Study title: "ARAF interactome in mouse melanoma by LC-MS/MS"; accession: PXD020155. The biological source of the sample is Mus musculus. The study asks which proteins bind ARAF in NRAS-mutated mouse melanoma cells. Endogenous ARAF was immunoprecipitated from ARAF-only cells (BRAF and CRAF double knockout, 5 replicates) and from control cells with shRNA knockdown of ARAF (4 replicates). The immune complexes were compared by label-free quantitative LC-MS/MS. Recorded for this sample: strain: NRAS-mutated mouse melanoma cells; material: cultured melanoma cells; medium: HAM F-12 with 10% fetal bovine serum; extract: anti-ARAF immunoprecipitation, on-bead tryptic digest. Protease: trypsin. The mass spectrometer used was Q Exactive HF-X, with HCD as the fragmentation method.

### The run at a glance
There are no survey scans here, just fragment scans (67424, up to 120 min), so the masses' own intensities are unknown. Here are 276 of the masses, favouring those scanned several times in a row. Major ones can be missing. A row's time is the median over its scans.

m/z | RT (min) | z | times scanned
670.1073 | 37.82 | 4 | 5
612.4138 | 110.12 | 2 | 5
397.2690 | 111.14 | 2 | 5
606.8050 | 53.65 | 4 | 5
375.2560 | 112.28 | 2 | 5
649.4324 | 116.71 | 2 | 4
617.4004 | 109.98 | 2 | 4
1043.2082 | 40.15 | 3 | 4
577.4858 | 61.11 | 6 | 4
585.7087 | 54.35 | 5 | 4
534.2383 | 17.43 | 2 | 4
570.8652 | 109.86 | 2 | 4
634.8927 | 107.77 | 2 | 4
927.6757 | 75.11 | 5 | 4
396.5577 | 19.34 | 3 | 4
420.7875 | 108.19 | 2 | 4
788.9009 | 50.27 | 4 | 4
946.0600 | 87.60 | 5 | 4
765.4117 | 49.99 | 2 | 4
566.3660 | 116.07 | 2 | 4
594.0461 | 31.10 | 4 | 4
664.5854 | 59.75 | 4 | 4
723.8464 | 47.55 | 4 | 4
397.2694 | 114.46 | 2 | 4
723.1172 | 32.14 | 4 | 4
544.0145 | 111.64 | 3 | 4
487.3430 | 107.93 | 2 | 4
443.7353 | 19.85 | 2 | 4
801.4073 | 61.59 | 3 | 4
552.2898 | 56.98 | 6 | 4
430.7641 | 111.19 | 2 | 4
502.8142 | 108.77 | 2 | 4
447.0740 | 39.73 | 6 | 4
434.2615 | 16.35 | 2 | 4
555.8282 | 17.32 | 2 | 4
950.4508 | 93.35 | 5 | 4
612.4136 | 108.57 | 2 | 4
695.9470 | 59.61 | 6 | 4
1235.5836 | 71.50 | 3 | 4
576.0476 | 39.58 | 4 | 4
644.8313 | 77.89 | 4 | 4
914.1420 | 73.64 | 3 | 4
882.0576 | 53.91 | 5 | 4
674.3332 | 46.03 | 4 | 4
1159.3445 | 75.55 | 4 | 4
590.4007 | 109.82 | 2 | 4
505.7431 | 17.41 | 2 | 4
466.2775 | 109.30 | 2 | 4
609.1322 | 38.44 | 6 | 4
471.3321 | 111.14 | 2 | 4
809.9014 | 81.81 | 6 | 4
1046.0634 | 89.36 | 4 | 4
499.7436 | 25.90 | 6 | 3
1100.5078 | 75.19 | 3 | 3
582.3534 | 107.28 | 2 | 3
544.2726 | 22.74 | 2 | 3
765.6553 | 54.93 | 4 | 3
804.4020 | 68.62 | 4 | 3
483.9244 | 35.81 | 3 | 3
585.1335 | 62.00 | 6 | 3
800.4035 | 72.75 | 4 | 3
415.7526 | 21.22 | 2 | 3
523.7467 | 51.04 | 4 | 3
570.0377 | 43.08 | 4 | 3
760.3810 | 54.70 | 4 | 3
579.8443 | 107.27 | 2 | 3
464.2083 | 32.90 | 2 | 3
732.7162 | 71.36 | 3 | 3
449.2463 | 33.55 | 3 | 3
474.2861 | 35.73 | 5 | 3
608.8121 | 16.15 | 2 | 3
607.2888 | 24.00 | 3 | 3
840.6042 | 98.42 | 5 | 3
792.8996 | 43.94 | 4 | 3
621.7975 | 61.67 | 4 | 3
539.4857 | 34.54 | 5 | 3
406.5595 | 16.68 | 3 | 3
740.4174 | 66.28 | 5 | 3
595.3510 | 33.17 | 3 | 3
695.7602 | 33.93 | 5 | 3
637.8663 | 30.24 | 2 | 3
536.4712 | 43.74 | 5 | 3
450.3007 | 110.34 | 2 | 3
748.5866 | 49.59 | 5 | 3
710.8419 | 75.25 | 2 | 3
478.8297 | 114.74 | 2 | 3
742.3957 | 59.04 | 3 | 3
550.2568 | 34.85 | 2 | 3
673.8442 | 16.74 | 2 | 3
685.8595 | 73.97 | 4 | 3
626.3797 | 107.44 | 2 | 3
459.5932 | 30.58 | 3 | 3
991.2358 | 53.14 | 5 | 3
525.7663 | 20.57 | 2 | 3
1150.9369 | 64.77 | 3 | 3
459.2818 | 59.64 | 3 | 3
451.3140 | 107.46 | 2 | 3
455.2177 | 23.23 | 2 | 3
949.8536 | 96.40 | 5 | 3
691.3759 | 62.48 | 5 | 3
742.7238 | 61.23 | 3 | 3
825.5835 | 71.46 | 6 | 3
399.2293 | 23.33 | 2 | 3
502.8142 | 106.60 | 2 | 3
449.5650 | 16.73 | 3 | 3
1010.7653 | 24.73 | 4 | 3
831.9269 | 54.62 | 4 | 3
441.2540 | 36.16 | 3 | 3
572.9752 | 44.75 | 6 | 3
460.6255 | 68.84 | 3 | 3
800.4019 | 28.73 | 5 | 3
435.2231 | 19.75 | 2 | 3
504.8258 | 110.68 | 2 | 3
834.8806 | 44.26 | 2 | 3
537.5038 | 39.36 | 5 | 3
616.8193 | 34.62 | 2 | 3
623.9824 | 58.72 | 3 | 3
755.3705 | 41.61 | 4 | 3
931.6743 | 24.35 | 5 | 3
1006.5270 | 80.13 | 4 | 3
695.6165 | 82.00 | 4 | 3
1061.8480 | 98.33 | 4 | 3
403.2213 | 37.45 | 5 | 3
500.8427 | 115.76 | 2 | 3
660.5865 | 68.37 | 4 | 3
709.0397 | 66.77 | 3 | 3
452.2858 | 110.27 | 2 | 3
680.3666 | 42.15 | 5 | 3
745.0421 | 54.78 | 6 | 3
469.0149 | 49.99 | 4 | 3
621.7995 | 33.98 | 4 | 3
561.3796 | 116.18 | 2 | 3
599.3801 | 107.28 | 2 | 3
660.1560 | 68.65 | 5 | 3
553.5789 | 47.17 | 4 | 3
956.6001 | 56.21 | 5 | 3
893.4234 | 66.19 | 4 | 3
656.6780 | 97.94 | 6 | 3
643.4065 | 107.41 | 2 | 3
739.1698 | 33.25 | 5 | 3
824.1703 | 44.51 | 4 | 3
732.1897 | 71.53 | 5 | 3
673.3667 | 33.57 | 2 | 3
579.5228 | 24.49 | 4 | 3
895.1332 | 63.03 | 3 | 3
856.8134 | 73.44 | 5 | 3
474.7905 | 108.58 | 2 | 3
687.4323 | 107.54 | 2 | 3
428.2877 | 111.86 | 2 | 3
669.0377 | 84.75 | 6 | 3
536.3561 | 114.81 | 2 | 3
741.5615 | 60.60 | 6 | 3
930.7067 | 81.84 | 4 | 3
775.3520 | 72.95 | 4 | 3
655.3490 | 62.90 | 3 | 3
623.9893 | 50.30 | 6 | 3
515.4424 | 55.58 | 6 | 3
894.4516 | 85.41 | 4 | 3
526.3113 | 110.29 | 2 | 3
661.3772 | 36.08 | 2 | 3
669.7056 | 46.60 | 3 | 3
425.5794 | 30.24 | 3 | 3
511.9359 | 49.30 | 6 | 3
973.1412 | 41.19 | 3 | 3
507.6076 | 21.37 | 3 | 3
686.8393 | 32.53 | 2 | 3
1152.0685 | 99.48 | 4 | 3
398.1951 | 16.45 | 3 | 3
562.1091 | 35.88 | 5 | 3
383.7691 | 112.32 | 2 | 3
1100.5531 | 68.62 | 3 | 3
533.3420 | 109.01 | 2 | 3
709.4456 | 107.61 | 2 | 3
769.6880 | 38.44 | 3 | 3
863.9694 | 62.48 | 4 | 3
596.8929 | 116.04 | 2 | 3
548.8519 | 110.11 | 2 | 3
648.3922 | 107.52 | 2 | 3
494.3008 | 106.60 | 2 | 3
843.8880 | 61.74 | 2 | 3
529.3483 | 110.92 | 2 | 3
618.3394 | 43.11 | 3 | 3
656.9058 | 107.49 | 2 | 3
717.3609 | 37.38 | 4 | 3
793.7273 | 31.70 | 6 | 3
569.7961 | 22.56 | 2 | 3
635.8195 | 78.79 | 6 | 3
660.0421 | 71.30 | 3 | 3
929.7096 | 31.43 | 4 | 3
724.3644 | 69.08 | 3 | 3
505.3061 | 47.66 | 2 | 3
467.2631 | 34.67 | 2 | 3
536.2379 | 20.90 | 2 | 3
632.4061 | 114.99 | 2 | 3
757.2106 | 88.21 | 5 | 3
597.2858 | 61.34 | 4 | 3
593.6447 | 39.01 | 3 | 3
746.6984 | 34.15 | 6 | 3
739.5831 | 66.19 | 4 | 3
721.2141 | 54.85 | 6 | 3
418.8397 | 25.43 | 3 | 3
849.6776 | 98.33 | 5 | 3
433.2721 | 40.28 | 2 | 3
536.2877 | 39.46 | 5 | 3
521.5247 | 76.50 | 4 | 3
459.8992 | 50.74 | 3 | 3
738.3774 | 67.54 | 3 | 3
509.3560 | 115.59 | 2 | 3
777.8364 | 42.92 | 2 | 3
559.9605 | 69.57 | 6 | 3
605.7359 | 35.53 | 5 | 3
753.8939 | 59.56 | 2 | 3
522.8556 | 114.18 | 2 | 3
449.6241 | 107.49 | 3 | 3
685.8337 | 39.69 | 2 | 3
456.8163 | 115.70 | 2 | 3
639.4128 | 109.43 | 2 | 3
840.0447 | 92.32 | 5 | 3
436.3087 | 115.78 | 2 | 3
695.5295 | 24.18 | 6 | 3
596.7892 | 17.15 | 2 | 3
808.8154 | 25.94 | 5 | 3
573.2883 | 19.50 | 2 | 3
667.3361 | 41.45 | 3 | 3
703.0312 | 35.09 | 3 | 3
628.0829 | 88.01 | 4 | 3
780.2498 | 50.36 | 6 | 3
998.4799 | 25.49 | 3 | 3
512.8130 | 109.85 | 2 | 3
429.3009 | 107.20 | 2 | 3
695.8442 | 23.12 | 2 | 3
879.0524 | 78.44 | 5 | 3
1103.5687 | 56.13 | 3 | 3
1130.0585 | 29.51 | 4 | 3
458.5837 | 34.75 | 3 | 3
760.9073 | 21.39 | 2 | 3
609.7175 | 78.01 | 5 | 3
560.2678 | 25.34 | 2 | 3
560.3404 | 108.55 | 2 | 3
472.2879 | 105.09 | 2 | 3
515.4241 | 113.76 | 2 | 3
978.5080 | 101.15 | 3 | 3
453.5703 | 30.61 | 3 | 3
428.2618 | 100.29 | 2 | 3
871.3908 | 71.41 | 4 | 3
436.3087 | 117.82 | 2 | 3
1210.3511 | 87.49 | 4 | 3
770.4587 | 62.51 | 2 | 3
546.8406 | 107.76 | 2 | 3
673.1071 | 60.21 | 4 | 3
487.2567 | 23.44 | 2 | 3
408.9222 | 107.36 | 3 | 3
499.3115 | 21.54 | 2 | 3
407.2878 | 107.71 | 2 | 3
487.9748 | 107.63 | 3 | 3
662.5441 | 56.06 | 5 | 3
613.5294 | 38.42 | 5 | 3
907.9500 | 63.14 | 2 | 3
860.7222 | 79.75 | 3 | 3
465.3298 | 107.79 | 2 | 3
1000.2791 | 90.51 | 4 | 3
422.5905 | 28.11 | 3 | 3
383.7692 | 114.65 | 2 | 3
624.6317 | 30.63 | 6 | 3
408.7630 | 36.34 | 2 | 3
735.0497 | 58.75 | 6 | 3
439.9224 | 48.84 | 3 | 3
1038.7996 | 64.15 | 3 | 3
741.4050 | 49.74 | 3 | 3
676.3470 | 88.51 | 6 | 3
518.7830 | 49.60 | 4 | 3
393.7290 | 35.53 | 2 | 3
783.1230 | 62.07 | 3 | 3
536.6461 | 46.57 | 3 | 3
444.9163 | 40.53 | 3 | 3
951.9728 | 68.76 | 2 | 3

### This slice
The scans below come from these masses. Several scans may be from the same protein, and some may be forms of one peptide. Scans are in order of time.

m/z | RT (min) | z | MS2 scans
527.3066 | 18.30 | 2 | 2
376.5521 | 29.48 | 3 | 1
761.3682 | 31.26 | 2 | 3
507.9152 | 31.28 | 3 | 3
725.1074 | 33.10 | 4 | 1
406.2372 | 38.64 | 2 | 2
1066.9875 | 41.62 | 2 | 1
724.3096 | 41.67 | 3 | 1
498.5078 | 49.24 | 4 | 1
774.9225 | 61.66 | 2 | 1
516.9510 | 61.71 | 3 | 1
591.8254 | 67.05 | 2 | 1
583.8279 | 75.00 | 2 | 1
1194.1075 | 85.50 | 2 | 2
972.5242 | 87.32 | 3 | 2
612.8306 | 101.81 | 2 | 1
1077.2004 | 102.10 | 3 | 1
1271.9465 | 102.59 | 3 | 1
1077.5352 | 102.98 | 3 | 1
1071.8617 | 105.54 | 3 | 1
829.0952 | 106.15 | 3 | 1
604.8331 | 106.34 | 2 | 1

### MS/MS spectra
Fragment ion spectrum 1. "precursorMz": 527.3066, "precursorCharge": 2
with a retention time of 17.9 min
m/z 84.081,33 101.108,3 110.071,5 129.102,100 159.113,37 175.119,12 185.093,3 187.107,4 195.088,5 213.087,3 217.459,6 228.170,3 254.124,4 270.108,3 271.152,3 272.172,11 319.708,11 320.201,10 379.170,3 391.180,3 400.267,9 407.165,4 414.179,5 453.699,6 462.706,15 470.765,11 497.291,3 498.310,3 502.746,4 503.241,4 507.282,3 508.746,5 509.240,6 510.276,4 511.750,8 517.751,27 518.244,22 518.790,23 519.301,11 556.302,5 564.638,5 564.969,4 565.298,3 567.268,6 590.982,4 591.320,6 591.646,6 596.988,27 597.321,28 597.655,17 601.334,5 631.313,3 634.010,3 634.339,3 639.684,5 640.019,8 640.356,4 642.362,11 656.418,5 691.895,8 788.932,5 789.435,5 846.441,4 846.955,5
Explained peaks: 175.12 [y1] | 556.30 [y4] | 271.15 [b2] | 498.31 [b4] | 254.12 [b2-NH3] | 518.79 [precursor-NH3 2+] | 84.08 [imm(K-NH3)] | 101.11 [imm(K)] | 110.07 [imm(H)]
Match: NRVKPHFR, 0.85; or something else, 0.15
Source protein: La-related protein 4 (Larp4, Q8BWW4)

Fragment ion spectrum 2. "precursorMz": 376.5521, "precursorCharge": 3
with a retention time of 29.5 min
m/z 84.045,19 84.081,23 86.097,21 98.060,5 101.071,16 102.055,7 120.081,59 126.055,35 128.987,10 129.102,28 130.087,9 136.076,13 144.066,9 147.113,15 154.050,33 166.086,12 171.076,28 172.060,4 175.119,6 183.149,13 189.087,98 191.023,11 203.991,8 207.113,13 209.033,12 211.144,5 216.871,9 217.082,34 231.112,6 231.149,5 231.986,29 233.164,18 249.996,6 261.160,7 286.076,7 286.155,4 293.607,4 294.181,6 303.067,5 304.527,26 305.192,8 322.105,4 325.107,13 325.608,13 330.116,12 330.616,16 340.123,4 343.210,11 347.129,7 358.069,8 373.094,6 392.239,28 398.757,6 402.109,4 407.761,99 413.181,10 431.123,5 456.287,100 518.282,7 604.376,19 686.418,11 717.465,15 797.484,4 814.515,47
Explained peaks: 147.11 [y1] | 604.38 [y5] | 717.47 [y6] | 814.52 [y7] | 407.76 [y7 2+] | 456.29 [y8 2+] | 304.53 [y8 3+] | 217.08 [b2] | 129.10 [y1-H2O] | 130.09 [y1-NH3] | 294.18 [y5-NH3 2+] | 797.48 [y7-NH3] | 398.76 [y7-H2O 2+] | 189.09 [a2] | 183.15 [PL-CO internal] | 211.14 [PL internal] | 84.05 [imm(E-H2O)] | 84.08 [imm(K-NH3)] | 86.10 [imm(L/I)] | 102.06 [imm(E)]
Match: SEPPLLRTSK, 0.99
Source protein: Uridine-cytidine kinase-like 1 (Uckl1, Q91YL3)

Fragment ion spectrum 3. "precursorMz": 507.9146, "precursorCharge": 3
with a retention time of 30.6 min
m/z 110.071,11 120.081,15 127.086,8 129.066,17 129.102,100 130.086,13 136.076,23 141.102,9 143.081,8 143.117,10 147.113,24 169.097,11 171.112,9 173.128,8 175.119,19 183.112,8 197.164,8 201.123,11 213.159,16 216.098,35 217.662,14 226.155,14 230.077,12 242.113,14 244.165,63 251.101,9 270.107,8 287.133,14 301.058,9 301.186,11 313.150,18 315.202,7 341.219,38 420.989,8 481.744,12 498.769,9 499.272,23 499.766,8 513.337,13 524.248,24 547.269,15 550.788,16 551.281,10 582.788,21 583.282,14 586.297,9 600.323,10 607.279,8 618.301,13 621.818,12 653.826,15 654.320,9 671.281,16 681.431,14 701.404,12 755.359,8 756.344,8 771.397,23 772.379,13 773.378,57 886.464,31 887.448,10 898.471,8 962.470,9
Explained peaks: 147.11 [y1] | 244.17 [y2] | 701.40 [y6] | 962.47 [y8] | 481.74 [y8 2+] | 547.27 [y9 2+] | 582.79 [y10 2+] | 618.30 [y11 2+] | 653.83 [y12 2+] | 216.10 [b2] | 287.13 [b3] | 129.10 [y1-H2O] | 130.09 [y1-NH3] | 226.16 [y2-H2O] | 550.79 [y10-CH4SO 2+] | 270.11 [b3-NH3] | 120.08 [imm(F)]
Match: TNAAAMNM(ox)GRPFPK, 0.90; or TNAAAM(ox)NMGRPFPK, 0.10
Source protein: La-related protein 4 (Larp4, Q8BWW4)
Probably co-isolated: KLNESQAPK, 2+, precursor 507.78. Ions: 315.20 [y3] | 771.40 [b7] | 773.38 [y7] | 886.46 [y8]

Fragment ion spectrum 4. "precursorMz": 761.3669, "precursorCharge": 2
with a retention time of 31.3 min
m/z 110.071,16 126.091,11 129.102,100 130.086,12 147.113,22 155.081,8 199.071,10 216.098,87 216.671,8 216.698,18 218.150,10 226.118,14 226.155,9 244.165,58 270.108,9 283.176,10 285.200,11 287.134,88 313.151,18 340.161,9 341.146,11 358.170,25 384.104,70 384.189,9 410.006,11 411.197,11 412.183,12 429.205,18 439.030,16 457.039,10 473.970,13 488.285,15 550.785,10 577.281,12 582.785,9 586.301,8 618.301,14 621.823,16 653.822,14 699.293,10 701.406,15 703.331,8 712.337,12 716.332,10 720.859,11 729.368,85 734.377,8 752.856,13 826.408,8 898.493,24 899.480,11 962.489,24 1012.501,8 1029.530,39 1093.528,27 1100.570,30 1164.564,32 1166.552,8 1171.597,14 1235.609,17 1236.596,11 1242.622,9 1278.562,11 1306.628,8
The same neutral mass as scan 3, in a different charge state. Shared peaks include scan 3's b3, y1, y2, y6, y8, y10 2+, y11 2+ and y12 2+.
Explained peaks: 147.11 [y1] | 244.17 [y2] | 488.29 [y4] | 701.41 [y6] | 962.49 [y8] | 1093.53 [y9] | 1164.56 [y10] | 582.79 [y10 2+] | 1235.61 [y11] | 618.30 [y11 2+] | 1306.63 [y12] | 653.82 [y12 2+] | 216.10 [b2] | 287.13 [b3] | 358.17 [b4] | 429.21 [b5] | 1278.56 [b12] | 129.10 [y1-H2O] | 130.09 [y1-NH3] | 226.16 [y2-H2O] | 898.49 [y8-CH4SO] | 1029.53 [y9-CH4SO] | 1100.57 [y10-CH4SO] | 550.79 [y10-CH4SO 2+] | 1171.60 [y11-CH4SO] | 586.30 [y11-CH4SO 2+] | 621.82 [y12-CH4SO 2+] | 199.07 [b2-NH3] | 270.11 [b3-NH3] | 340.16 [b4-H2O] | 341.15 [b4-NH3] | 411.20 [b5-H2O] | 412.18 [b5-NH3] | 729.37 [precursor-CH4SO 2+] | 752.86 [precursor-NH3 2+]
Match: TNAAAMNM(ox)GRPFPK, 0.98
Source protein: La-related protein 4 (Larp4, Q8BWW4)

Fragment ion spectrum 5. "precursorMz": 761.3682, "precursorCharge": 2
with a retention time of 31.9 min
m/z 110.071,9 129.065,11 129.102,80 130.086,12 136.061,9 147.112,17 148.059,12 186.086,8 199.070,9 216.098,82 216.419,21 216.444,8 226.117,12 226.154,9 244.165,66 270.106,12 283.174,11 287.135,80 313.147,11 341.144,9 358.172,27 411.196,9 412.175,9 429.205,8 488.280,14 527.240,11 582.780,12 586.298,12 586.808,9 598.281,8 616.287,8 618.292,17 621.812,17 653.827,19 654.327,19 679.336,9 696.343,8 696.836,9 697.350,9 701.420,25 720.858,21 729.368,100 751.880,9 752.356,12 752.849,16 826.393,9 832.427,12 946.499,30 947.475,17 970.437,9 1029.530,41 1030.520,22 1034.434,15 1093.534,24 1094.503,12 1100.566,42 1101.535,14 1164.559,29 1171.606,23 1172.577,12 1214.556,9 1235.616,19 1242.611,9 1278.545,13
Same neutral mass as scan 3, at another charge. A modification may sit on another residue here, which would move the fragments between the two sites. The peaks in common include scan 3's b2, b3, y1, y2, y6, y10 2+ and y12 2+.
Explained peaks: 147.11 [y1] | 244.17 [y2] | 488.28 [y4] | 701.42 [y6] | 946.50 [y8] | 1093.53 [y9] | 1164.56 [y10] | 582.78 [y10 2+] | 1235.62 [y11] | 653.83 [y12 2+] | 216.10 [b2] | 287.14 [b3] | 358.17 [b4] | 429.21 [b5] | 1034.43 [b10] | 129.10 [y1-H2O] | 130.09 [y1-NH3] | 226.15 [y2-H2O] | 1029.53 [y9-CH4SO] | 1100.57 [y10-CH4SO] | 1171.61 [y11-CH4SO] | 199.07 [b2-NH3] | 270.11 [b3-NH3] | 341.14 [b4-NH3] | 411.20 [b5-H2O] | 412.18 [b5-NH3] | 729.37 [precursor-CH4SO 2+] | 752.36 [precursor-H2O 2+] | 752.85 [precursor-NH3 2+] | 186.09 [NA internal] | 654.33 [y12 2+ 13C]
Match: TNAAAM(ox)NMGRPFPK, 0.95
Source protein: La-related protein 4 (Larp4, Q8BWW4)

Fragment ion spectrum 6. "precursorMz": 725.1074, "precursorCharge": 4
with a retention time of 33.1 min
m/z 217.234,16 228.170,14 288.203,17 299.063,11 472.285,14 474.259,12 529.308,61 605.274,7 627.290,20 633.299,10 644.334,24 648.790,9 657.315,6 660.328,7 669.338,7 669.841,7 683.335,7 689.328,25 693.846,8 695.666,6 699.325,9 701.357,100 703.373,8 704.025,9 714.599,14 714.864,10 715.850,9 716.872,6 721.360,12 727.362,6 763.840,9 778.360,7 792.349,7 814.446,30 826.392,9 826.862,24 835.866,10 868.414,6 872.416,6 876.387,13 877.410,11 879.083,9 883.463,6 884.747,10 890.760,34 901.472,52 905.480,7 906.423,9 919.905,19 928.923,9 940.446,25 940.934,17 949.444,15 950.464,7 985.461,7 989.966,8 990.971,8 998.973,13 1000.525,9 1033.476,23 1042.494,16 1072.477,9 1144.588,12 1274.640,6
Explained peaks: 472.29 [y4] | 529.31 [y5] | 644.33 [y6] | 701.36 [y7] | 814.45 [y8] | 901.47 [y9] | 1000.53 [y10] | 1144.59 [y12] | 890.76 [y26 3+] | 228.17 [b2] | 877.41 [b16 2+] | 949.44 [b18 2+] | 633.30 [b18 3+] | 998.97 [b19 2+] | 1042.49 [b20 2+] | 683.34 [y7-H2O] | 883.46 [y9-H2O] | 868.41 [b16-H2O 2+] | 940.45 [b18-H2O 2+] | 940.93 [b18-NH3 2+] | 989.97 [b19-H2O 2+] | 1033.48 [b20-H2O 2+]
Match: VKPHFRSSSGSEHSTEGSVSLGDGPLSR, 0.90
Source protein: La-related protein 4 (Larp4, Q8BWW4)

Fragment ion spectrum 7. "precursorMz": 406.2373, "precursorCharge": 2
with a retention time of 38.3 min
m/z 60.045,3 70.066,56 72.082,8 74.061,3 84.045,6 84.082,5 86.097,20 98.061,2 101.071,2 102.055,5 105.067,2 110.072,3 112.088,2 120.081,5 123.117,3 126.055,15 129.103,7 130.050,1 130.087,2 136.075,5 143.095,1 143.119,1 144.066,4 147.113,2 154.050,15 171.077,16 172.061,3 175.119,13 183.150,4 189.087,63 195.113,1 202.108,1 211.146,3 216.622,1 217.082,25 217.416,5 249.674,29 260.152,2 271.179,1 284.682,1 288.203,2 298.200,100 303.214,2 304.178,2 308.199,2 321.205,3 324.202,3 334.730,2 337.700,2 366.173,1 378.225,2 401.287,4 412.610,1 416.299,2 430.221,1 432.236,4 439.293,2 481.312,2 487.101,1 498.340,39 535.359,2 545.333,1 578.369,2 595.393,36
Compared with scan 2, the neutral mass is about 316.17 Da lighter. The peaks in common include scan 2's b2. Shifted by that mass, divided by the ion's charge: that scan's y5 to 288.20 (y2 here), y6 to 401.29 (y3 here), y7 to 498.34 (y4 here), y7 2+ to 249.67 (y4 2+ here), y8 2+ to 298.20 (y5 2+ here).
Explained peaks: 175.12 [y1] | 288.20 [y2] | 401.29 [y3] | 498.34 [y4] | 249.67 [y4 2+] | 595.39 [y5] | 298.20 [y5 2+] | 217.08 [b2] | 271.18 [y2-NH3] | 481.31 [y4-NH3] | 578.37 [y5-NH3] | 60.05 [a1] | 189.09 [a2] | 183.15 [PL-CO internal] | 195.11 [PP internal] | 211.15 [PL internal] | 308.20 [PPL internal] | 70.07 [imm(P)] | 84.05 [imm(E-H2O)] | 86.10 [imm(L/I)] | 102.06 [imm(E)] | 112.09 [imm(R-NH3)]
Match: SEPPLLR, 0.99
Source protein: Uridine-cytidine kinase-like 1 (Uckl1, Q91YL3)

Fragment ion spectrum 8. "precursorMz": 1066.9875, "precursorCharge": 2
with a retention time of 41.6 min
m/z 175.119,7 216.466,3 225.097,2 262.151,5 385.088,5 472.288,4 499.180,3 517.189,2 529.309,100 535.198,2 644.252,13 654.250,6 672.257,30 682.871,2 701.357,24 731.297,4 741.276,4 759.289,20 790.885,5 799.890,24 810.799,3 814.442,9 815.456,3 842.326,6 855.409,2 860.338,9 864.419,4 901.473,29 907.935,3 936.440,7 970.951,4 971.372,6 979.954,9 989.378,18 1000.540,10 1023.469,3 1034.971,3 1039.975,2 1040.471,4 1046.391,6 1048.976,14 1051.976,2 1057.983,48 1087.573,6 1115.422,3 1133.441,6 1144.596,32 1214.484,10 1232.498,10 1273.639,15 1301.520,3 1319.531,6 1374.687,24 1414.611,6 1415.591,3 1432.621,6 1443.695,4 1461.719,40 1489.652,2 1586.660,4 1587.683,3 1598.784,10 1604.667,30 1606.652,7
Compared with scan 6, the neutral mass is about 764.44 Da lighter. The peaks in common include that scan's y4, y5, y7, y8, y9, y10 and y12.
Explained peaks: 175.12 [y1] | 262.15 [y2] | 472.29 [y4] | 529.31 [y5] | 701.36 [y7] | 814.44 [y8] | 901.47 [y9] | 1000.54 [y10] | 1087.57 [y11] | 1144.60 [y12] | 1273.64 [y13] | 1374.69 [y14] | 1461.72 [y15] | 1598.78 [y16] | 799.89 [y16 2+] | 864.42 [y17 2+] | 907.94 [y18 2+] | 936.44 [y19 2+] | 979.95 [y20 2+] | 1023.47 [y21 2+] | 535.20 [b6] | 672.26 [b7] | 759.29 [b8] | 860.34 [b9] | 989.38 [b10] | 1133.44 [b12] | 1232.50 [b13] | 1319.53 [b14] | 1432.62 [b15] | 1489.65 [b16] | 1604.67 [b17] | 1443.70 [y15-H2O] | 790.89 [y16-H2O 2+] | 855.41 [y17-H2O 2+] | 970.95 [y20-H2O 2+] | 517.19 [b6-H2O] | 654.25 [b7-H2O] | 741.28 [b8-H2O] | 842.33 [b9-H2O] | 971.37 [b10-H2O] | 1115.42 [b12-H2O] | 1214.48 [b13-H2O] | 1301.52 [b14-H2O] | 1414.61 [b15-H2O] | 1586.66 [b17-H2O] | 731.30 [a8] | 1057.98 [precursor-H2O 2+] | 225.10 [HS internal]
Match: SSSGSEHSTEGSVSLGDGPLSR, 0.99
Source protein: La-related protein 4 (Larp4, Q8BWW4)

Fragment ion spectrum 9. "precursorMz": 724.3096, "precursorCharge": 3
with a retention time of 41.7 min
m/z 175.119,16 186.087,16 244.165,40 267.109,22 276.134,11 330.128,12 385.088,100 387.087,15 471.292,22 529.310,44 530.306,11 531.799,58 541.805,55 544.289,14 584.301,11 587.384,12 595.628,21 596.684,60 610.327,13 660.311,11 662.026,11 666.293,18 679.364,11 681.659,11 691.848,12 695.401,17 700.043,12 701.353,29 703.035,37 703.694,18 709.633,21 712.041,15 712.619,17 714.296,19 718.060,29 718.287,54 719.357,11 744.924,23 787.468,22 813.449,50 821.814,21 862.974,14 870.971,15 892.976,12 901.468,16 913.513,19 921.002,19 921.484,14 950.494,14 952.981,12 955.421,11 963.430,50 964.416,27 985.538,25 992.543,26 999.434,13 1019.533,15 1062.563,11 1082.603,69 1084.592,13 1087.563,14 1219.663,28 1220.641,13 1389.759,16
Explained peaks: 175.12 [y1] | 529.31 [y5] | 701.35 [y7] | 901.47 [y9] | 1087.56 [y11] | 544.29 [y11 2+] | 955.42 [y19 2+] | 821.81 [b17 2+]
Match: SSSGSEHSTEGSVSLGDGPLSR and a calcium ion in place of two protons (+37.947 Da), position not fixed by the fragments, 0.40; or something else, 0.60
Source protein: La-related protein 4 (Larp4, Q8BWW4), if the peptide is right

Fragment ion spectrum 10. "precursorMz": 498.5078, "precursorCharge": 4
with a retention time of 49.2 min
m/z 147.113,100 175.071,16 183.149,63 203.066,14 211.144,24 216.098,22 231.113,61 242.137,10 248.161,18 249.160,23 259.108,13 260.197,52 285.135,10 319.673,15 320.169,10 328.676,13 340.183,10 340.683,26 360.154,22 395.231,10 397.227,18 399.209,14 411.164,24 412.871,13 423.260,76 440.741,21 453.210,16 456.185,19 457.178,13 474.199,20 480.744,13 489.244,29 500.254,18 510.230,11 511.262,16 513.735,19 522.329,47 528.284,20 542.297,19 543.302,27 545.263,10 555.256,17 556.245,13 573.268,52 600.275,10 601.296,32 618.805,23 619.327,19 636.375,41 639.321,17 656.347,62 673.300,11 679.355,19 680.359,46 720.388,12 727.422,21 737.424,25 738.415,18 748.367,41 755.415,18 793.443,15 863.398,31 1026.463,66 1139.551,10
Explained peaks: 399.21 [y3] | 500.25 [y4] | 748.37 [y6] | 863.40 [y7] | 1026.46 [y8] | 513.74 [y8 2+] | 1139.55 [y9] | 618.81 [y10 2+] | 412.87 [y10 3+] | 528.28 [b5] | 656.35 [b6] | 328.68 [b6 2+] | 755.42 [b7] | 511.26 [b5-NH3] | 639.32 [b6-NH3] | 319.67 [b6-H2O 2+] | 727.42 [a7]
Match: QGRSVQVPIYDFTTHSR, 0.99
Source protein: Uridine-cytidine kinase-like 1 (Uckl1, Q91YL3)
Probably co-isolated: DSLHFFTK, 2+, precursor 497.75. Ions: 147.11 [y1] | 203.07 [b2] | 248.16 [y2] | 395.23 [y3] | 453.21 [b4] | 542.30 [y4] | 600.28 [b5] | 679.36 [y5]

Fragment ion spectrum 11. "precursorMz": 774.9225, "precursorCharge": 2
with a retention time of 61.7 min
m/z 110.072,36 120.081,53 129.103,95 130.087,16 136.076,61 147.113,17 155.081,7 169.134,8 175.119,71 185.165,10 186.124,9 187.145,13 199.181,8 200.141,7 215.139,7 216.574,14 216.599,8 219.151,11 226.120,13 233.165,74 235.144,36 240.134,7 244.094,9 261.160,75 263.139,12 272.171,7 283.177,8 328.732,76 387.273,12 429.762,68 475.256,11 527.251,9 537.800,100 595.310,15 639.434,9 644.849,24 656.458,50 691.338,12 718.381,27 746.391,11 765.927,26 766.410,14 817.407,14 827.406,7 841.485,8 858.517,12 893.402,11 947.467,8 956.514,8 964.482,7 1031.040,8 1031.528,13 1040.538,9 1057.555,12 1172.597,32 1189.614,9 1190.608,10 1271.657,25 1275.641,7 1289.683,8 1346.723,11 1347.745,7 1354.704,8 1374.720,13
Explained peaks: 175.12 [y1] | 387.27 [y3] | 656.46 [y5] | 858.52 [y7] | 429.76 [y7 2+] | 537.80 [y9 2+] | 1189.61 [y10] | 595.31 [y10 2+] | 644.85 [y11 2+] | 718.38 [y12 2+] | 261.16 [b2] | 475.26 [b4] | 691.34 [b6] | 1374.72 [b12] | 639.43 [y5-NH3] | 841.49 [y7-NH3] | 956.51 [y8-NH3] | 1057.56 [y9-NH3] | 1172.60 [y10-NH3] | 1271.66 [y11-NH3] | 233.17 [a2] | 765.93 [precursor-H2O 2+] | 766.41 [precursor-NH3 2+] | 120.08 [imm(F)] | 1190.61 [y10 13C]
Match: IFVDTDSDIRLVR, 0.99
Source protein: Uridine-cytidine kinase-like 1 (Uckl1, Q91YL3)

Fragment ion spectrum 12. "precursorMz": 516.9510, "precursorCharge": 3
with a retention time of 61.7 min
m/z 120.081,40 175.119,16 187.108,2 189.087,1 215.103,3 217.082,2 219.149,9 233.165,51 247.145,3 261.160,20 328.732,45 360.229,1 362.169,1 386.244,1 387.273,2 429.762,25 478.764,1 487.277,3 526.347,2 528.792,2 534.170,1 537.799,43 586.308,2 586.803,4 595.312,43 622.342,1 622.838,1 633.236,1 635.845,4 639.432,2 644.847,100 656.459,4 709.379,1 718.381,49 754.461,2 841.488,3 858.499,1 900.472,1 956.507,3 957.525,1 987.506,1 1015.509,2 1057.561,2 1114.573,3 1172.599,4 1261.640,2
The same neutral mass as scan 11, at another charge and at about the same time. Shared peaks include scan 11's y1, y3, y5, y7 2+, y9 2+, y10 2+, y11 2+ and y12 2+.
Explained peaks: 175.12 [y1] | 387.27 [y3] | 656.46 [y5] | 328.73 [y5 2+] | 386.24 [y6 2+] | 429.76 [y7 2+] | 487.28 [y8 2+] | 537.80 [y9 2+] | 595.31 [y10 2+] | 644.85 [y11 2+] | 718.38 [y12 2+] | 261.16 [b2] | 360.23 [b3] | 526.35 [y4-NH3] | 639.43 [y5-NH3] | 754.46 [y6-NH3] | 841.49 [y7-NH3] | 478.76 [y8-NH3 2+] | 1057.56 [y9-NH3] | 528.79 [y9-H2O 2+] | 1172.60 [y10-NH3] | 586.31 [y10-H2O 2+] | 586.80 [y10-NH3 2+] | 635.85 [y11-H2O 2+] | 709.38 [y12-H2O 2+] | 233.17 [a2] | 187.11 [VD-CO internal] | 189.09 [DT-CO internal] | 215.10 [VD internal] | 217.08 [DT internal] | 219.15 [FV-CO internal] | 247.15 [FV internal] | 362.17 [FVD internal] | 120.08 [imm(F)]
Match: IFVDTDSDIRLVR, 0.99
Source protein: Uridine-cytidine kinase-like 1 (Uckl1, Q91YL3)

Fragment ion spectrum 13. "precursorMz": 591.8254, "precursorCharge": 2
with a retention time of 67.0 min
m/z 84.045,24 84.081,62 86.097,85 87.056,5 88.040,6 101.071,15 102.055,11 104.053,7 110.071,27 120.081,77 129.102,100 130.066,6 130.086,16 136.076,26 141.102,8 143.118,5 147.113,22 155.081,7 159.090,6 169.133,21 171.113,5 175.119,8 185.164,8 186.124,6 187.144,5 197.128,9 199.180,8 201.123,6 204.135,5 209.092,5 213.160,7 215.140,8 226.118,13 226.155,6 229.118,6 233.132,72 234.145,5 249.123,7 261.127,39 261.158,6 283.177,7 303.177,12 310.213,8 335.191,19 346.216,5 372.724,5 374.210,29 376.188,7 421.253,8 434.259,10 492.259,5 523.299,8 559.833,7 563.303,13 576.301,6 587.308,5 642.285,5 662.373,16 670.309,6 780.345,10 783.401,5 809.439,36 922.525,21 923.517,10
Explained peaks: 147.11 [y1] | 234.15 [y2] | 335.19 [y3] | 434.26 [y4] | 563.30 [y5] | 662.37 [y6] | 809.44 [y7] | 922.53 [y8] | 261.13 [b2] | 374.21 [b3] | 129.10 [y1-H2O] | 130.09 [y1-NH3] | 197.13 [b2-CH4SO] | 310.21 [b3-CH4SO] | 233.13 [a2] | 346.22 [a3] | 201.12 [VT internal] | 229.12 [VE internal] | 261.16 [LF internal] | 376.19 [FVE internal] | 84.05 [imm(E-H2O)] | 84.08 [imm(K-NH3)] | 86.10 [imm(L/I)] | 102.06 [imm(E)] | 104.05 [imm(M)] | 120.08 [imm(F)]
Match: M(ox)LLFVEVTSK, 0.99
Source protein: La-related protein 4 (Larp4, Q8BWW4)

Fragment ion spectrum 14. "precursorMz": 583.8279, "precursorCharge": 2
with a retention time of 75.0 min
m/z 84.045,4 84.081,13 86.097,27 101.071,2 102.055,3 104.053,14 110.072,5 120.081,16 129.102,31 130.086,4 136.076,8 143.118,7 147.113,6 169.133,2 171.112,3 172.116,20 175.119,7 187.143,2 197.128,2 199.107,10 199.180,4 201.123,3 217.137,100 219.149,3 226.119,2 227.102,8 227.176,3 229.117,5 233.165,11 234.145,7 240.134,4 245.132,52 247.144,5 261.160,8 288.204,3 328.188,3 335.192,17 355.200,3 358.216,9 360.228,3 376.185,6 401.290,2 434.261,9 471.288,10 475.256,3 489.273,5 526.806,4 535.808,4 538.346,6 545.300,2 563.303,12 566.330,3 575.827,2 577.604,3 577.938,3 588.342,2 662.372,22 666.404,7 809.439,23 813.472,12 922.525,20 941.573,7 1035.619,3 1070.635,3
Relative to scan 13, this peptide measures about 15.99 Da lighter. The peaks in common include scan 13's y1, y2, y3, y4, y5, y6, y7 and y8. Shifted by that mass: that scan's b2 to 245.13, b3 to 358.22.
Explained peaks: 147.11 [y1] | 234.15 [y2] | 335.19 [y3] | 434.26 [y4] | 563.30 [y5] | 662.37 [y6] | 809.44 [y7] | 922.53 [y8] | 245.13 [b2] | 358.22 [b3] | 129.10 [y1-H2O] | 130.09 [y1-NH3] | 217.14 [a2] | 199.18 [LL-CO internal] | 201.12 [VT internal] | 219.15 [FV-CO internal] | 227.18 [LL internal] | 229.12 [VE internal] | 233.17 [LF-CO internal] | 247.14 [FV internal] | 261.16 [LF internal] | 328.19 [VEV internal] | 360.23 [LFV internal] | 376.19 [FVE internal] | 475.26 [FVEV internal] | 489.27 [LFVE internal] | 84.05 [imm(E-H2O)] | 84.08 [imm(K-NH3)] | 86.10 [imm(L/I)] | 102.06 [imm(E)] | 104.05 [imm(M)] | 120.08 [imm(F)]
Match: MLLFVEVTSK, 0.99
Source protein: La-related protein 4 (Larp4, Q8BWW4)

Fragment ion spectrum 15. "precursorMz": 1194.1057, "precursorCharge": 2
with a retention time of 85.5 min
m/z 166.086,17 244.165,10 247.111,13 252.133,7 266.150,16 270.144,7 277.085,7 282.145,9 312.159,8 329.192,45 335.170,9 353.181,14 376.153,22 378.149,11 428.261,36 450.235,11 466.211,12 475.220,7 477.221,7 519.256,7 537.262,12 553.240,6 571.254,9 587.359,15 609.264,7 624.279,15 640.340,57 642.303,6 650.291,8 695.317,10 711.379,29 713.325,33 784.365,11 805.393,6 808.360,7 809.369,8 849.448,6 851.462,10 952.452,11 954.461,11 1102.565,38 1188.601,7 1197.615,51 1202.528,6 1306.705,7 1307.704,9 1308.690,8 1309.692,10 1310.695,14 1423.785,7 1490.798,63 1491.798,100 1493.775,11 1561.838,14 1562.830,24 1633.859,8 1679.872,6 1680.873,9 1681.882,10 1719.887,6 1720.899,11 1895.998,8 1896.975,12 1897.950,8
Explained peaks: 329.19 [y3] | 428.26 [y4] | 640.34 [y6] | 711.38 [y7] | 1306.71 [y13] | 1490.80 [y15] | 1561.84 [y16] | 1719.89 [y18] | 282.15 [b3] | 450.24 [b5] | 537.26 [b6] | 519.26 [b6-H2O] | 650.29 [b7-H2O] | 808.36 [b9-H2O] | 266.15 [APP internal] | 353.18 [PPAS internal] | 571.25 [PPASMS internal] | 1307.70 [y13 13C] | 1491.80 [y15 13C] | 1562.83 [y16 13C] | 1720.90 [y18 13C]
Match: (ac)-AAPPASMSAAPSPLQSAVAPDVPGR, 0.90
Source protein: Uridine-cytidine kinase-like 1 (Uckl1, Q91YL3)

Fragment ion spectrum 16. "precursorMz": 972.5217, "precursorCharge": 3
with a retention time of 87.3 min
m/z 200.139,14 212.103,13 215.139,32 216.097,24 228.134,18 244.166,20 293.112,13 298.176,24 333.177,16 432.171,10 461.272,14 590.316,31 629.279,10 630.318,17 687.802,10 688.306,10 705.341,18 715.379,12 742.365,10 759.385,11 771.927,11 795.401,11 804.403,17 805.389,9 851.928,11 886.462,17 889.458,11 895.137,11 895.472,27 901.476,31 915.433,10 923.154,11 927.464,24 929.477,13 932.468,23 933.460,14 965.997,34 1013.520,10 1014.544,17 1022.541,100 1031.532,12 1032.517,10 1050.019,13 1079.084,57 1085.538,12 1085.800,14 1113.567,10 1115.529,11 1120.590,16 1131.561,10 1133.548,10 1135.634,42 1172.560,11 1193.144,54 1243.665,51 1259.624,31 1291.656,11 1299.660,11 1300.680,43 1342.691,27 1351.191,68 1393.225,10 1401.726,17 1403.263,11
Explained peaks: 333.18 [y3] | 461.27 [y4] | 590.32 [y5] | 705.34 [y6] | 804.40 [y7] | 932.47 [y8] | 1031.53 [y9] | 1259.62 [y11] | 630.32 [y11 2+] | 795.40 [y14 2+] | 901.48 [y16 2+] | 966.00 [y17 2+] | 1022.54 [y18 2+] | 1079.08 [y19 2+] | 1135.63 [y20 2+] | 1193.14 [y21 2+] | 1243.67 [y22 2+] | 1300.68 [y23 2+] | 1351.19 [y24 2+] | 1401.73 [y25 2+] | 215.14 [b2] | 759.39 [b7] | 688.31 [y6-NH3] | 915.43 [y8-NH3] | 1013.52 [y9-H2O] | 1342.69 [y24-NH3 2+] | 1393.23 [y25-NH3 2+] | 298.18 [b3-H2O] | 629.28 [b6-NH3] | 742.37 [b7-NH3] | 200.14 [VQ-CO internal] | 216.10 [TN internal] | 228.13 [VQ internal] | 432.17 [TNTD internal]
Match: LTTNTDLILEVLRSSPMVQVDEKGEK, 0.99
Source protein: La-related protein 4 (Larp4, Q8BWW4)

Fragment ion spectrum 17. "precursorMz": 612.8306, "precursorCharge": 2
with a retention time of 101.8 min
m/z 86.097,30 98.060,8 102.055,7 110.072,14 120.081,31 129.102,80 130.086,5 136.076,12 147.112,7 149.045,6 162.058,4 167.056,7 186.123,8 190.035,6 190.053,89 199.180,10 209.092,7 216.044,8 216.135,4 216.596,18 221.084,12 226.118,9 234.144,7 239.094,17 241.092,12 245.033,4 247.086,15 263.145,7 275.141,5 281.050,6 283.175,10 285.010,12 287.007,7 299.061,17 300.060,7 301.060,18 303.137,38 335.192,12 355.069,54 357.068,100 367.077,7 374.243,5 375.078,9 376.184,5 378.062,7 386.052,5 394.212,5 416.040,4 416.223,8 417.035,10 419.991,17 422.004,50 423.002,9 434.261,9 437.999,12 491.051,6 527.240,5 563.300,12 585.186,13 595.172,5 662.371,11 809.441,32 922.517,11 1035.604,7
Relative to scan 13, this peptide measures about 42.01 Da heavier. The peaks in common include that scan's y1, y2, y3, y4, y7 and y8. Moved by the same mass: scan 13's b2 to 303.14, b3 to 416.22.
Explained peaks: 147.11 [y1] | 234.14 [y2] | 335.19 [y3] | 434.26 [y4] | 809.44 [y7] | 922.52 [y8] | 1035.60 [y9] | 190.05 [b1] | 303.14 [b2] | 416.22 [b3] | 129.10 [y1-H2O] | 130.09 [y1-NH3] | 216.14 [y2-H2O] | 162.06 [a1] | 275.14 [a2] | 374.24 [LLF internal] | 376.18 [FVE internal] | 86.10 [imm(L/I)] | 102.06 [imm(E)] | 120.08 [imm(F)]
Match: (ac)-M(ox)LLFVEVTSK, 0.99
Source protein: La-related protein 4 (Larp4, Q8BWW4)

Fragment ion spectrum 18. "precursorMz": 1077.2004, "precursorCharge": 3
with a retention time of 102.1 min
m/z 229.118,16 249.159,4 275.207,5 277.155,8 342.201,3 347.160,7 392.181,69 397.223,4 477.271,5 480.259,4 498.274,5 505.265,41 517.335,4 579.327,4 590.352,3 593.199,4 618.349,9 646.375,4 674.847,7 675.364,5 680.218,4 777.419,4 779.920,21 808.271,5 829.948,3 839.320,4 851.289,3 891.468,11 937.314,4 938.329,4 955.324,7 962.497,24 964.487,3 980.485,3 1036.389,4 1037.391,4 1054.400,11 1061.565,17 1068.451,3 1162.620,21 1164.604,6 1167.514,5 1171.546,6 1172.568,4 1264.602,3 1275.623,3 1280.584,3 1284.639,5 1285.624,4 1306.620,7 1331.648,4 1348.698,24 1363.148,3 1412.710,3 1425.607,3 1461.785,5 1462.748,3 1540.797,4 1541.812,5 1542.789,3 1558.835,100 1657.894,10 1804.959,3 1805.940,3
Explained peaks: 275.21 [y2] | 517.34 [y4] | 646.38 [y5] | 777.42 [y6] | 891.47 [y7] | 962.50 [y8] | 1061.57 [y9] | 1162.62 [y10] | 1348.70 [y11] | 674.85 [y11 2+] | 1461.79 [y12] | 1558.84 [y13] | 779.92 [y13 2+] | 1657.89 [y14] | 1804.96 [y15] | 1306.62 [y22 2+] | 1363.15 [y23 2+] | 229.12 [b2] | 392.18 [b3] | 505.27 [b4] | 618.35 [b5] | 980.49 [b8] | 1425.61 [b12] | 1331.65 [y11-NH3] | 1540.80 [y13-H2O] | 1541.81 [y13-NH3] | 477.27 [a4] | 590.35 [a5] | 249.16 [LY-CO internal] | 277.16 [LY internal] | 397.22 [PIW internal] | 498.27 [PIWT internal]
Match: DLYLISQM(ox)DSDQFVPIWTVANMEEIKK, 0.99
Source protein: La-related protein 4 (Larp4, Q8BWW4)

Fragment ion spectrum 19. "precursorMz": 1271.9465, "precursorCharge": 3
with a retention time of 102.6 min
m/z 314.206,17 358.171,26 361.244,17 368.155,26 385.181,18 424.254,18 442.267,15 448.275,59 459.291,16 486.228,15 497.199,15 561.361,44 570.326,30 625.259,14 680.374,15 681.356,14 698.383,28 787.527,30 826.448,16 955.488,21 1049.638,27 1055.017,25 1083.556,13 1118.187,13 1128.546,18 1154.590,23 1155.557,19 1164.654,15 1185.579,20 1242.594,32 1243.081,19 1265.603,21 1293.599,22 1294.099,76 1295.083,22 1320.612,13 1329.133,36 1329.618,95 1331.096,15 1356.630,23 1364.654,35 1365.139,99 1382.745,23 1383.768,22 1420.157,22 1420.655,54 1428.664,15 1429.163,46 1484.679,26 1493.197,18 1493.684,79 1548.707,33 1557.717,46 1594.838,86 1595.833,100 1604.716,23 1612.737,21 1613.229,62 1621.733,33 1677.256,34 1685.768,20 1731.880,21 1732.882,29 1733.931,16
Explained peaks: 361.24 [y3] | 448.28 [y4] | 561.36 [y5] | 787.53 [y7] | 1049.64 [y9] | 1164.65 [y10] | 1382.75 [y12] | 1594.84 [y14] | 1731.88 [y15] | 1055.02 [y18 2+] | 1128.55 [y19 2+] | 1185.58 [y20 2+] | 1242.59 [y21 2+] | 1294.10 [y22 2+] | 1329.62 [y23 2+] | 1365.14 [y24 2+] | 1429.16 [y25 2+] | 1493.68 [y26 2+] | 1557.72 [y27 2+] | 1621.73 [y28 2+] | 1685.77 [y29 2+] | 314.21 [b3] | 442.27 [b4] | 570.33 [b5] | 698.38 [b6] | 826.45 [b7] | 955.49 [b8] | 1083.56 [b9] | 1154.59 [b10] | 1320.61 [y23-H2O 2+] | 1356.63 [y24-NH3 2+] | 1420.16 [y25-H2O 2+] | 1420.66 [y25-NH3 2+] | 1484.68 [y26-H2O 2+] | 1548.71 [y27-H2O 2+] | 1612.74 [y28-H2O 2+] | 1613.23 [y28-NH3 2+] | 1677.26 [y29-NH3 2+] | 424.25 [b4-H2O] | 680.37 [b6-H2O] | 681.36 [b6-NH3] | 1265.60 [precursor-NH3 3+] | 358.17 [TQQ internal] | 385.18 [QQQ internal] | 486.23 [TQQQ internal] | 1595.83 [y14 13C] | 1732.88 [y15 13C]
Match: VLTQQQQEQAACNNFN(deam)FDHPDAFDFDLIISTLK via the M+2 peak, 0.90
Source protein: Uridine-cytidine kinase-like 1 (Uckl1, Q91YL3)

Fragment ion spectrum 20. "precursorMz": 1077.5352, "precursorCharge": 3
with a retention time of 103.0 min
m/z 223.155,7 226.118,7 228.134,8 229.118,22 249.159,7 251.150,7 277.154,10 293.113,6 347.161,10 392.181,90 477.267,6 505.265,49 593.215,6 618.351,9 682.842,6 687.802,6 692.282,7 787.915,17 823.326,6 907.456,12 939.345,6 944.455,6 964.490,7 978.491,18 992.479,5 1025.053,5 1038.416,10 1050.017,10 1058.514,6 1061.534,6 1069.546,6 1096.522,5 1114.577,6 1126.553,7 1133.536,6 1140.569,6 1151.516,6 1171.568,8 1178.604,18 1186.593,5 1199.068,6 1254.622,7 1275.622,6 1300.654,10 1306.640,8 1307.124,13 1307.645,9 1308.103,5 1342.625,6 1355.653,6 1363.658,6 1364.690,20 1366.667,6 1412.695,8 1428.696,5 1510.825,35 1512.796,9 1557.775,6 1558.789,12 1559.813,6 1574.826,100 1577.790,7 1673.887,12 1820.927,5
Explained peaks: 907.46 [y7] | 978.49 [y8] | 1178.60 [y10] | 1364.69 [y11] | 682.84 [y11 2+] | 1574.83 [y13] | 787.92 [y13 2+] | 1673.89 [y14] | 1199.07 [y20 2+] | 1557.78 [y26 2+] | 229.12 [b2] | 392.18 [b3] | 505.27 [b4] | 618.35 [b5] | 964.49 [b8] | 1510.83 [y13-CH4SO] | 477.27 [a4] | 249.16 [LY-CO internal] | 277.15 [LY internal]
Match: DLYLISQMDSDQFVPIWTVANM(ox)EEIKK via the M+1 peak, 0.95
Source protein: La-related protein 4 (Larp4, Q8BWW4)

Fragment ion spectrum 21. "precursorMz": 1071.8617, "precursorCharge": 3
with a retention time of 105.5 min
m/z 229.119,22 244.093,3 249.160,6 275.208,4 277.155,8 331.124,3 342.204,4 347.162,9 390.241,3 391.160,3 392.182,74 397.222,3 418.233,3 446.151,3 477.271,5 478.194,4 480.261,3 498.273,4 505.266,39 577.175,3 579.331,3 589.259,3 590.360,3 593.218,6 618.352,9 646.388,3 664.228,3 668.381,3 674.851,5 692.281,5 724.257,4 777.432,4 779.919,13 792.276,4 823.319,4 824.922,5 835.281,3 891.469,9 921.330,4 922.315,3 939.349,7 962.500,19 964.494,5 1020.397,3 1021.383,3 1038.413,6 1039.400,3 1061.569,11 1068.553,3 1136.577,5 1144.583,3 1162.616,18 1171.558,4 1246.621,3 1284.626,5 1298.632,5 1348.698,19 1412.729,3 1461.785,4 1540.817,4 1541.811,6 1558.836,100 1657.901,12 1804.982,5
Against scan 18, the neutral mass is about 16.02 Da lighter. Shared peaks include that scan's y10, y11, y11 2+, y12, y13, y13 2+, y14 and y15. Shifted by that mass, divided by the ion's charge: scan 18's y22 2+ to 1298.63.
Explained peaks: 275.21 [y2] | 646.39 [y5] | 891.47 [y7] | 962.50 [y8] | 1061.57 [y9] | 1162.62 [y10] | 1348.70 [y11] | 674.85 [y11 2+] | 1461.79 [y12] | 1558.84 [y13] | 779.92 [y13 2+] | 1657.90 [y14] | 1804.98 [y15] | 1298.63 [y22 2+] | 229.12 [b2] | 392.18 [b3] | 505.27 [b4] | 618.35 [b5] | 964.49 [b8] | 1540.82 [y13-H2O] | 1541.81 [y13-NH3] | 477.27 [a4] | 590.36 [a5] | 244.09 [DQ internal] | 249.16 [LY-CO internal] | 277.16 [LY internal] | 331.12 [SDQ internal] | 390.24 [LYL internal] | 391.16 [DQF internal] | 397.22 [PIW internal] | 446.15 [DSDQ internal] | 478.19 [SDQF internal] | 498.27 [PIWT internal] | 668.38 [PIWTVA internal]
Match: DLYLISQMDSDQFVPIWTVANMEEIKK, 0.99
Source protein: La-related protein 4 (Larp4, Q8BWW4)

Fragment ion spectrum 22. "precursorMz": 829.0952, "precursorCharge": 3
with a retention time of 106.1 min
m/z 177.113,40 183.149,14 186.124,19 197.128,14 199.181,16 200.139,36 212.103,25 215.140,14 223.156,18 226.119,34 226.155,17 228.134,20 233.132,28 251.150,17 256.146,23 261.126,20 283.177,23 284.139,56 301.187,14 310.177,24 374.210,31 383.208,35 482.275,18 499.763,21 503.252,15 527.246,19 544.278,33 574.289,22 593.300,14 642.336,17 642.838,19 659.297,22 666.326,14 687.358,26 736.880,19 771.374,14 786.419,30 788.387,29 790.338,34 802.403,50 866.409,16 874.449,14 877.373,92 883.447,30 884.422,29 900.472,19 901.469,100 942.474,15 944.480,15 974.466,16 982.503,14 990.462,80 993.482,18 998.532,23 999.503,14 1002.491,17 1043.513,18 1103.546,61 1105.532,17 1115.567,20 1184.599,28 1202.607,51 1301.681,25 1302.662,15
Explained peaks: 310.18 [y2] | 544.28 [y4] | 659.30 [y5] | 790.34 [y6] | 877.37 [y7] | 990.46 [y8] | 1103.55 [y9] | 1202.61 [y10] | 1301.68 [y11] | 261.13 [b2] | 374.21 [b3] | 503.25 [b4] | 574.29 [b5] | 802.40 [b7] | 901.47 [b8] | 998.53 [b9] | 1184.60 [b10] | 527.25 [y4-NH3] | 593.30 [y10-NH3 2+] | 642.34 [y11-H2O 2+] | 642.84 [y11-NH3 2+] | 197.13 [b2-CH4SO] | 883.45 [b8-H2O] | 233.13 [a2] | 256.15 [PW-CO internal] | 284.14 [PW internal] | 383.21 [VPW internal] | 482.28 [VPWV internal]
Match: M(ox)IIEALDVPWVVLLSMDSFYK, 0.99
Source protein: Uridine-cytidine kinase-like 1 (Uckl1, Q91YL3)

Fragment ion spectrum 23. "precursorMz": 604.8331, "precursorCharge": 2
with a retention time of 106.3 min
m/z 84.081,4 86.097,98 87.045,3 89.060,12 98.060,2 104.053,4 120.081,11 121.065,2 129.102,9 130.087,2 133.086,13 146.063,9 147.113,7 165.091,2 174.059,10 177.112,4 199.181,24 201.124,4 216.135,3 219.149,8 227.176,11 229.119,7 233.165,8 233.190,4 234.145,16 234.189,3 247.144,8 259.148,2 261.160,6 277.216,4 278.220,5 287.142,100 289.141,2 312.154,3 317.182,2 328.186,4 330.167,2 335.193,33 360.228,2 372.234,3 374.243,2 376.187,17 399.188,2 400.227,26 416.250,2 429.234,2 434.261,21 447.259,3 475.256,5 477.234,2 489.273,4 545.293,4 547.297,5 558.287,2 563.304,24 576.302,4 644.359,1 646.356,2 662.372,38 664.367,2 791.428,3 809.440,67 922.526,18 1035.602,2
Relative to scan 17, the neutral mass is about 16.00 Da lighter. Shared peaks include scan 17's y1, y2, y3, y4, y7, y8 and y9. Shifted by that mass: that scan's b1 to 174.06, b2 to 287.14, b3 to 400.23.
Explained peaks: 147.11 [y1] | 234.15 [y2] | 335.19 [y3] | 434.26 [y4] | 563.30 [y5] | 662.37 [y6] | 809.44 [y7] | 922.53 [y8] | 1035.60 [y9] | 174.06 [b1] | 287.14 [b2] | 400.23 [b3] | 547.30 [b4] | 129.10 [y1-H2O] | 130.09 [y1-NH3] | 216.14 [y2-H2O] | 317.18 [y3-H2O] | 416.25 [y4-H2O] | 545.29 [y5-H2O] | 644.36 [y6-H2O] | 791.43 [y7-H2O] | 146.06 [a1] | 259.15 [a2] | 372.23 [a3] | 199.18 [LL-CO internal] | 201.12 [VT internal] | 219.15 [FV-CO internal] | 227.18 [LL internal] | 229.12 [VE internal] | 233.17 [LF-CO internal] | 247.14 [FV internal] | 261.16 [LF internal] | 312.15 [EVT-H2O internal] | 328.19 [VEV internal] | 330.17 [EVT internal] | 360.23 [LFV internal] | 374.24 [LLF internal] | 376.19 [FVE internal] | 429.23 [VEVT internal] | 475.26 [FVEV internal] | 489.27 [LFVE internal] | 84.08 [imm(K-NH3)] | 86.10 [imm(L/I)] | 104.05 [imm(M)] | 120.08 [imm(F)]
Match: (ac)-MLLFVEVTSK, 0.99
Source protein: La-related protein 4 (Larp4, Q8BWW4)

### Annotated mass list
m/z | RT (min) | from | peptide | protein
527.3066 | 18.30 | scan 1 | NRVKPHFR | Larp4
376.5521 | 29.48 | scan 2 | SEPPLLRTSK | Uckl1
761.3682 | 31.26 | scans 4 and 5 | TNAAAMNM(ox)GRPFPK | Larp4
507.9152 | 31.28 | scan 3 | TNAAAMNM(ox)GRPFPK (site uncertain) | Larp4
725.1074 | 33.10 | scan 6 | VKPHFRSSSGSEHSTEGSVSLGDGPLSR | Larp4
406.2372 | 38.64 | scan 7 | SEPPLLR | Uckl1
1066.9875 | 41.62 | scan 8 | SSSGSEHSTEGSVSLGDGPLSR | Larp4
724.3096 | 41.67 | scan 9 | SSSGSEHSTEGSVSLGDGPLSR with a calcium ion in place of two protons (+37.947 Da) (unlocalised) (only a guess) | Larp4, if the peptide is right
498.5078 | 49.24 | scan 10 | QGRSVQVPIYDFTTHSR | Uckl1
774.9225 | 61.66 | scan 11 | IFVDTDSDIRLVR | Uckl1
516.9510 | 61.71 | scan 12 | IFVDTDSDIRLVR | Uckl1
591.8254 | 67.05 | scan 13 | M(ox)LLFVEVTSK | Larp4
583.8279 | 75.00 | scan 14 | MLLFVEVTSK | Larp4
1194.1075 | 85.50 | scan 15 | (ac)-AAPPASMSAAPSPLQSAVAPDVPGR | Uckl1
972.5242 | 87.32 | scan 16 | LTTNTDLILEVLRSSPMVQVDEKGEK | Larp4
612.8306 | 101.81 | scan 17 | (ac)-M(ox)LLFVEVTSK | Larp4
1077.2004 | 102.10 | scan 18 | DLYLISQM(ox)DSDQFVPIWTVANMEEIKK | Larp4
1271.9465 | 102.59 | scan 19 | VLTQQQQEQAACNNFN(deam)FDHPDAFDFDLIISTLK via the M+2 peak | Uckl1
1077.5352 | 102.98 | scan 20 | DLYLISQMDSDQFVPIWTVANM(ox)EEIKK via the M+1 peak | Larp4
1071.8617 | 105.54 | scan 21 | DLYLISQMDSDQFVPIWTVANMEEIKK | Larp4
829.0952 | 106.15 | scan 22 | M(ox)IIEALDVPWVVLLSMDSFYK | Uckl1
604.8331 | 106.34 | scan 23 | (ac)-MLLFVEVTSK | Larp4

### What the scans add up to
- Scans 1, 3, 4, 5, 6, 8, 13, 14, 16, 17, 18, 20, 21 and 23: 7 peptides of La-related protein 4 (Larp4, Q8BWW4). These scans cover residues 1-10, 135-187 and 354-397 of its 719 residues. Scan 9 may belong here too.
- Scans 2, 7, 10, 11, 12, 15, 19 and 22: 7 peptides of Uridine-cytidine kinase-like 1 (Uckl1, Q91YL3). These scans cover residues 2-26, 67-76, 117-170, 174-190 and 224-236 of its 548 residues.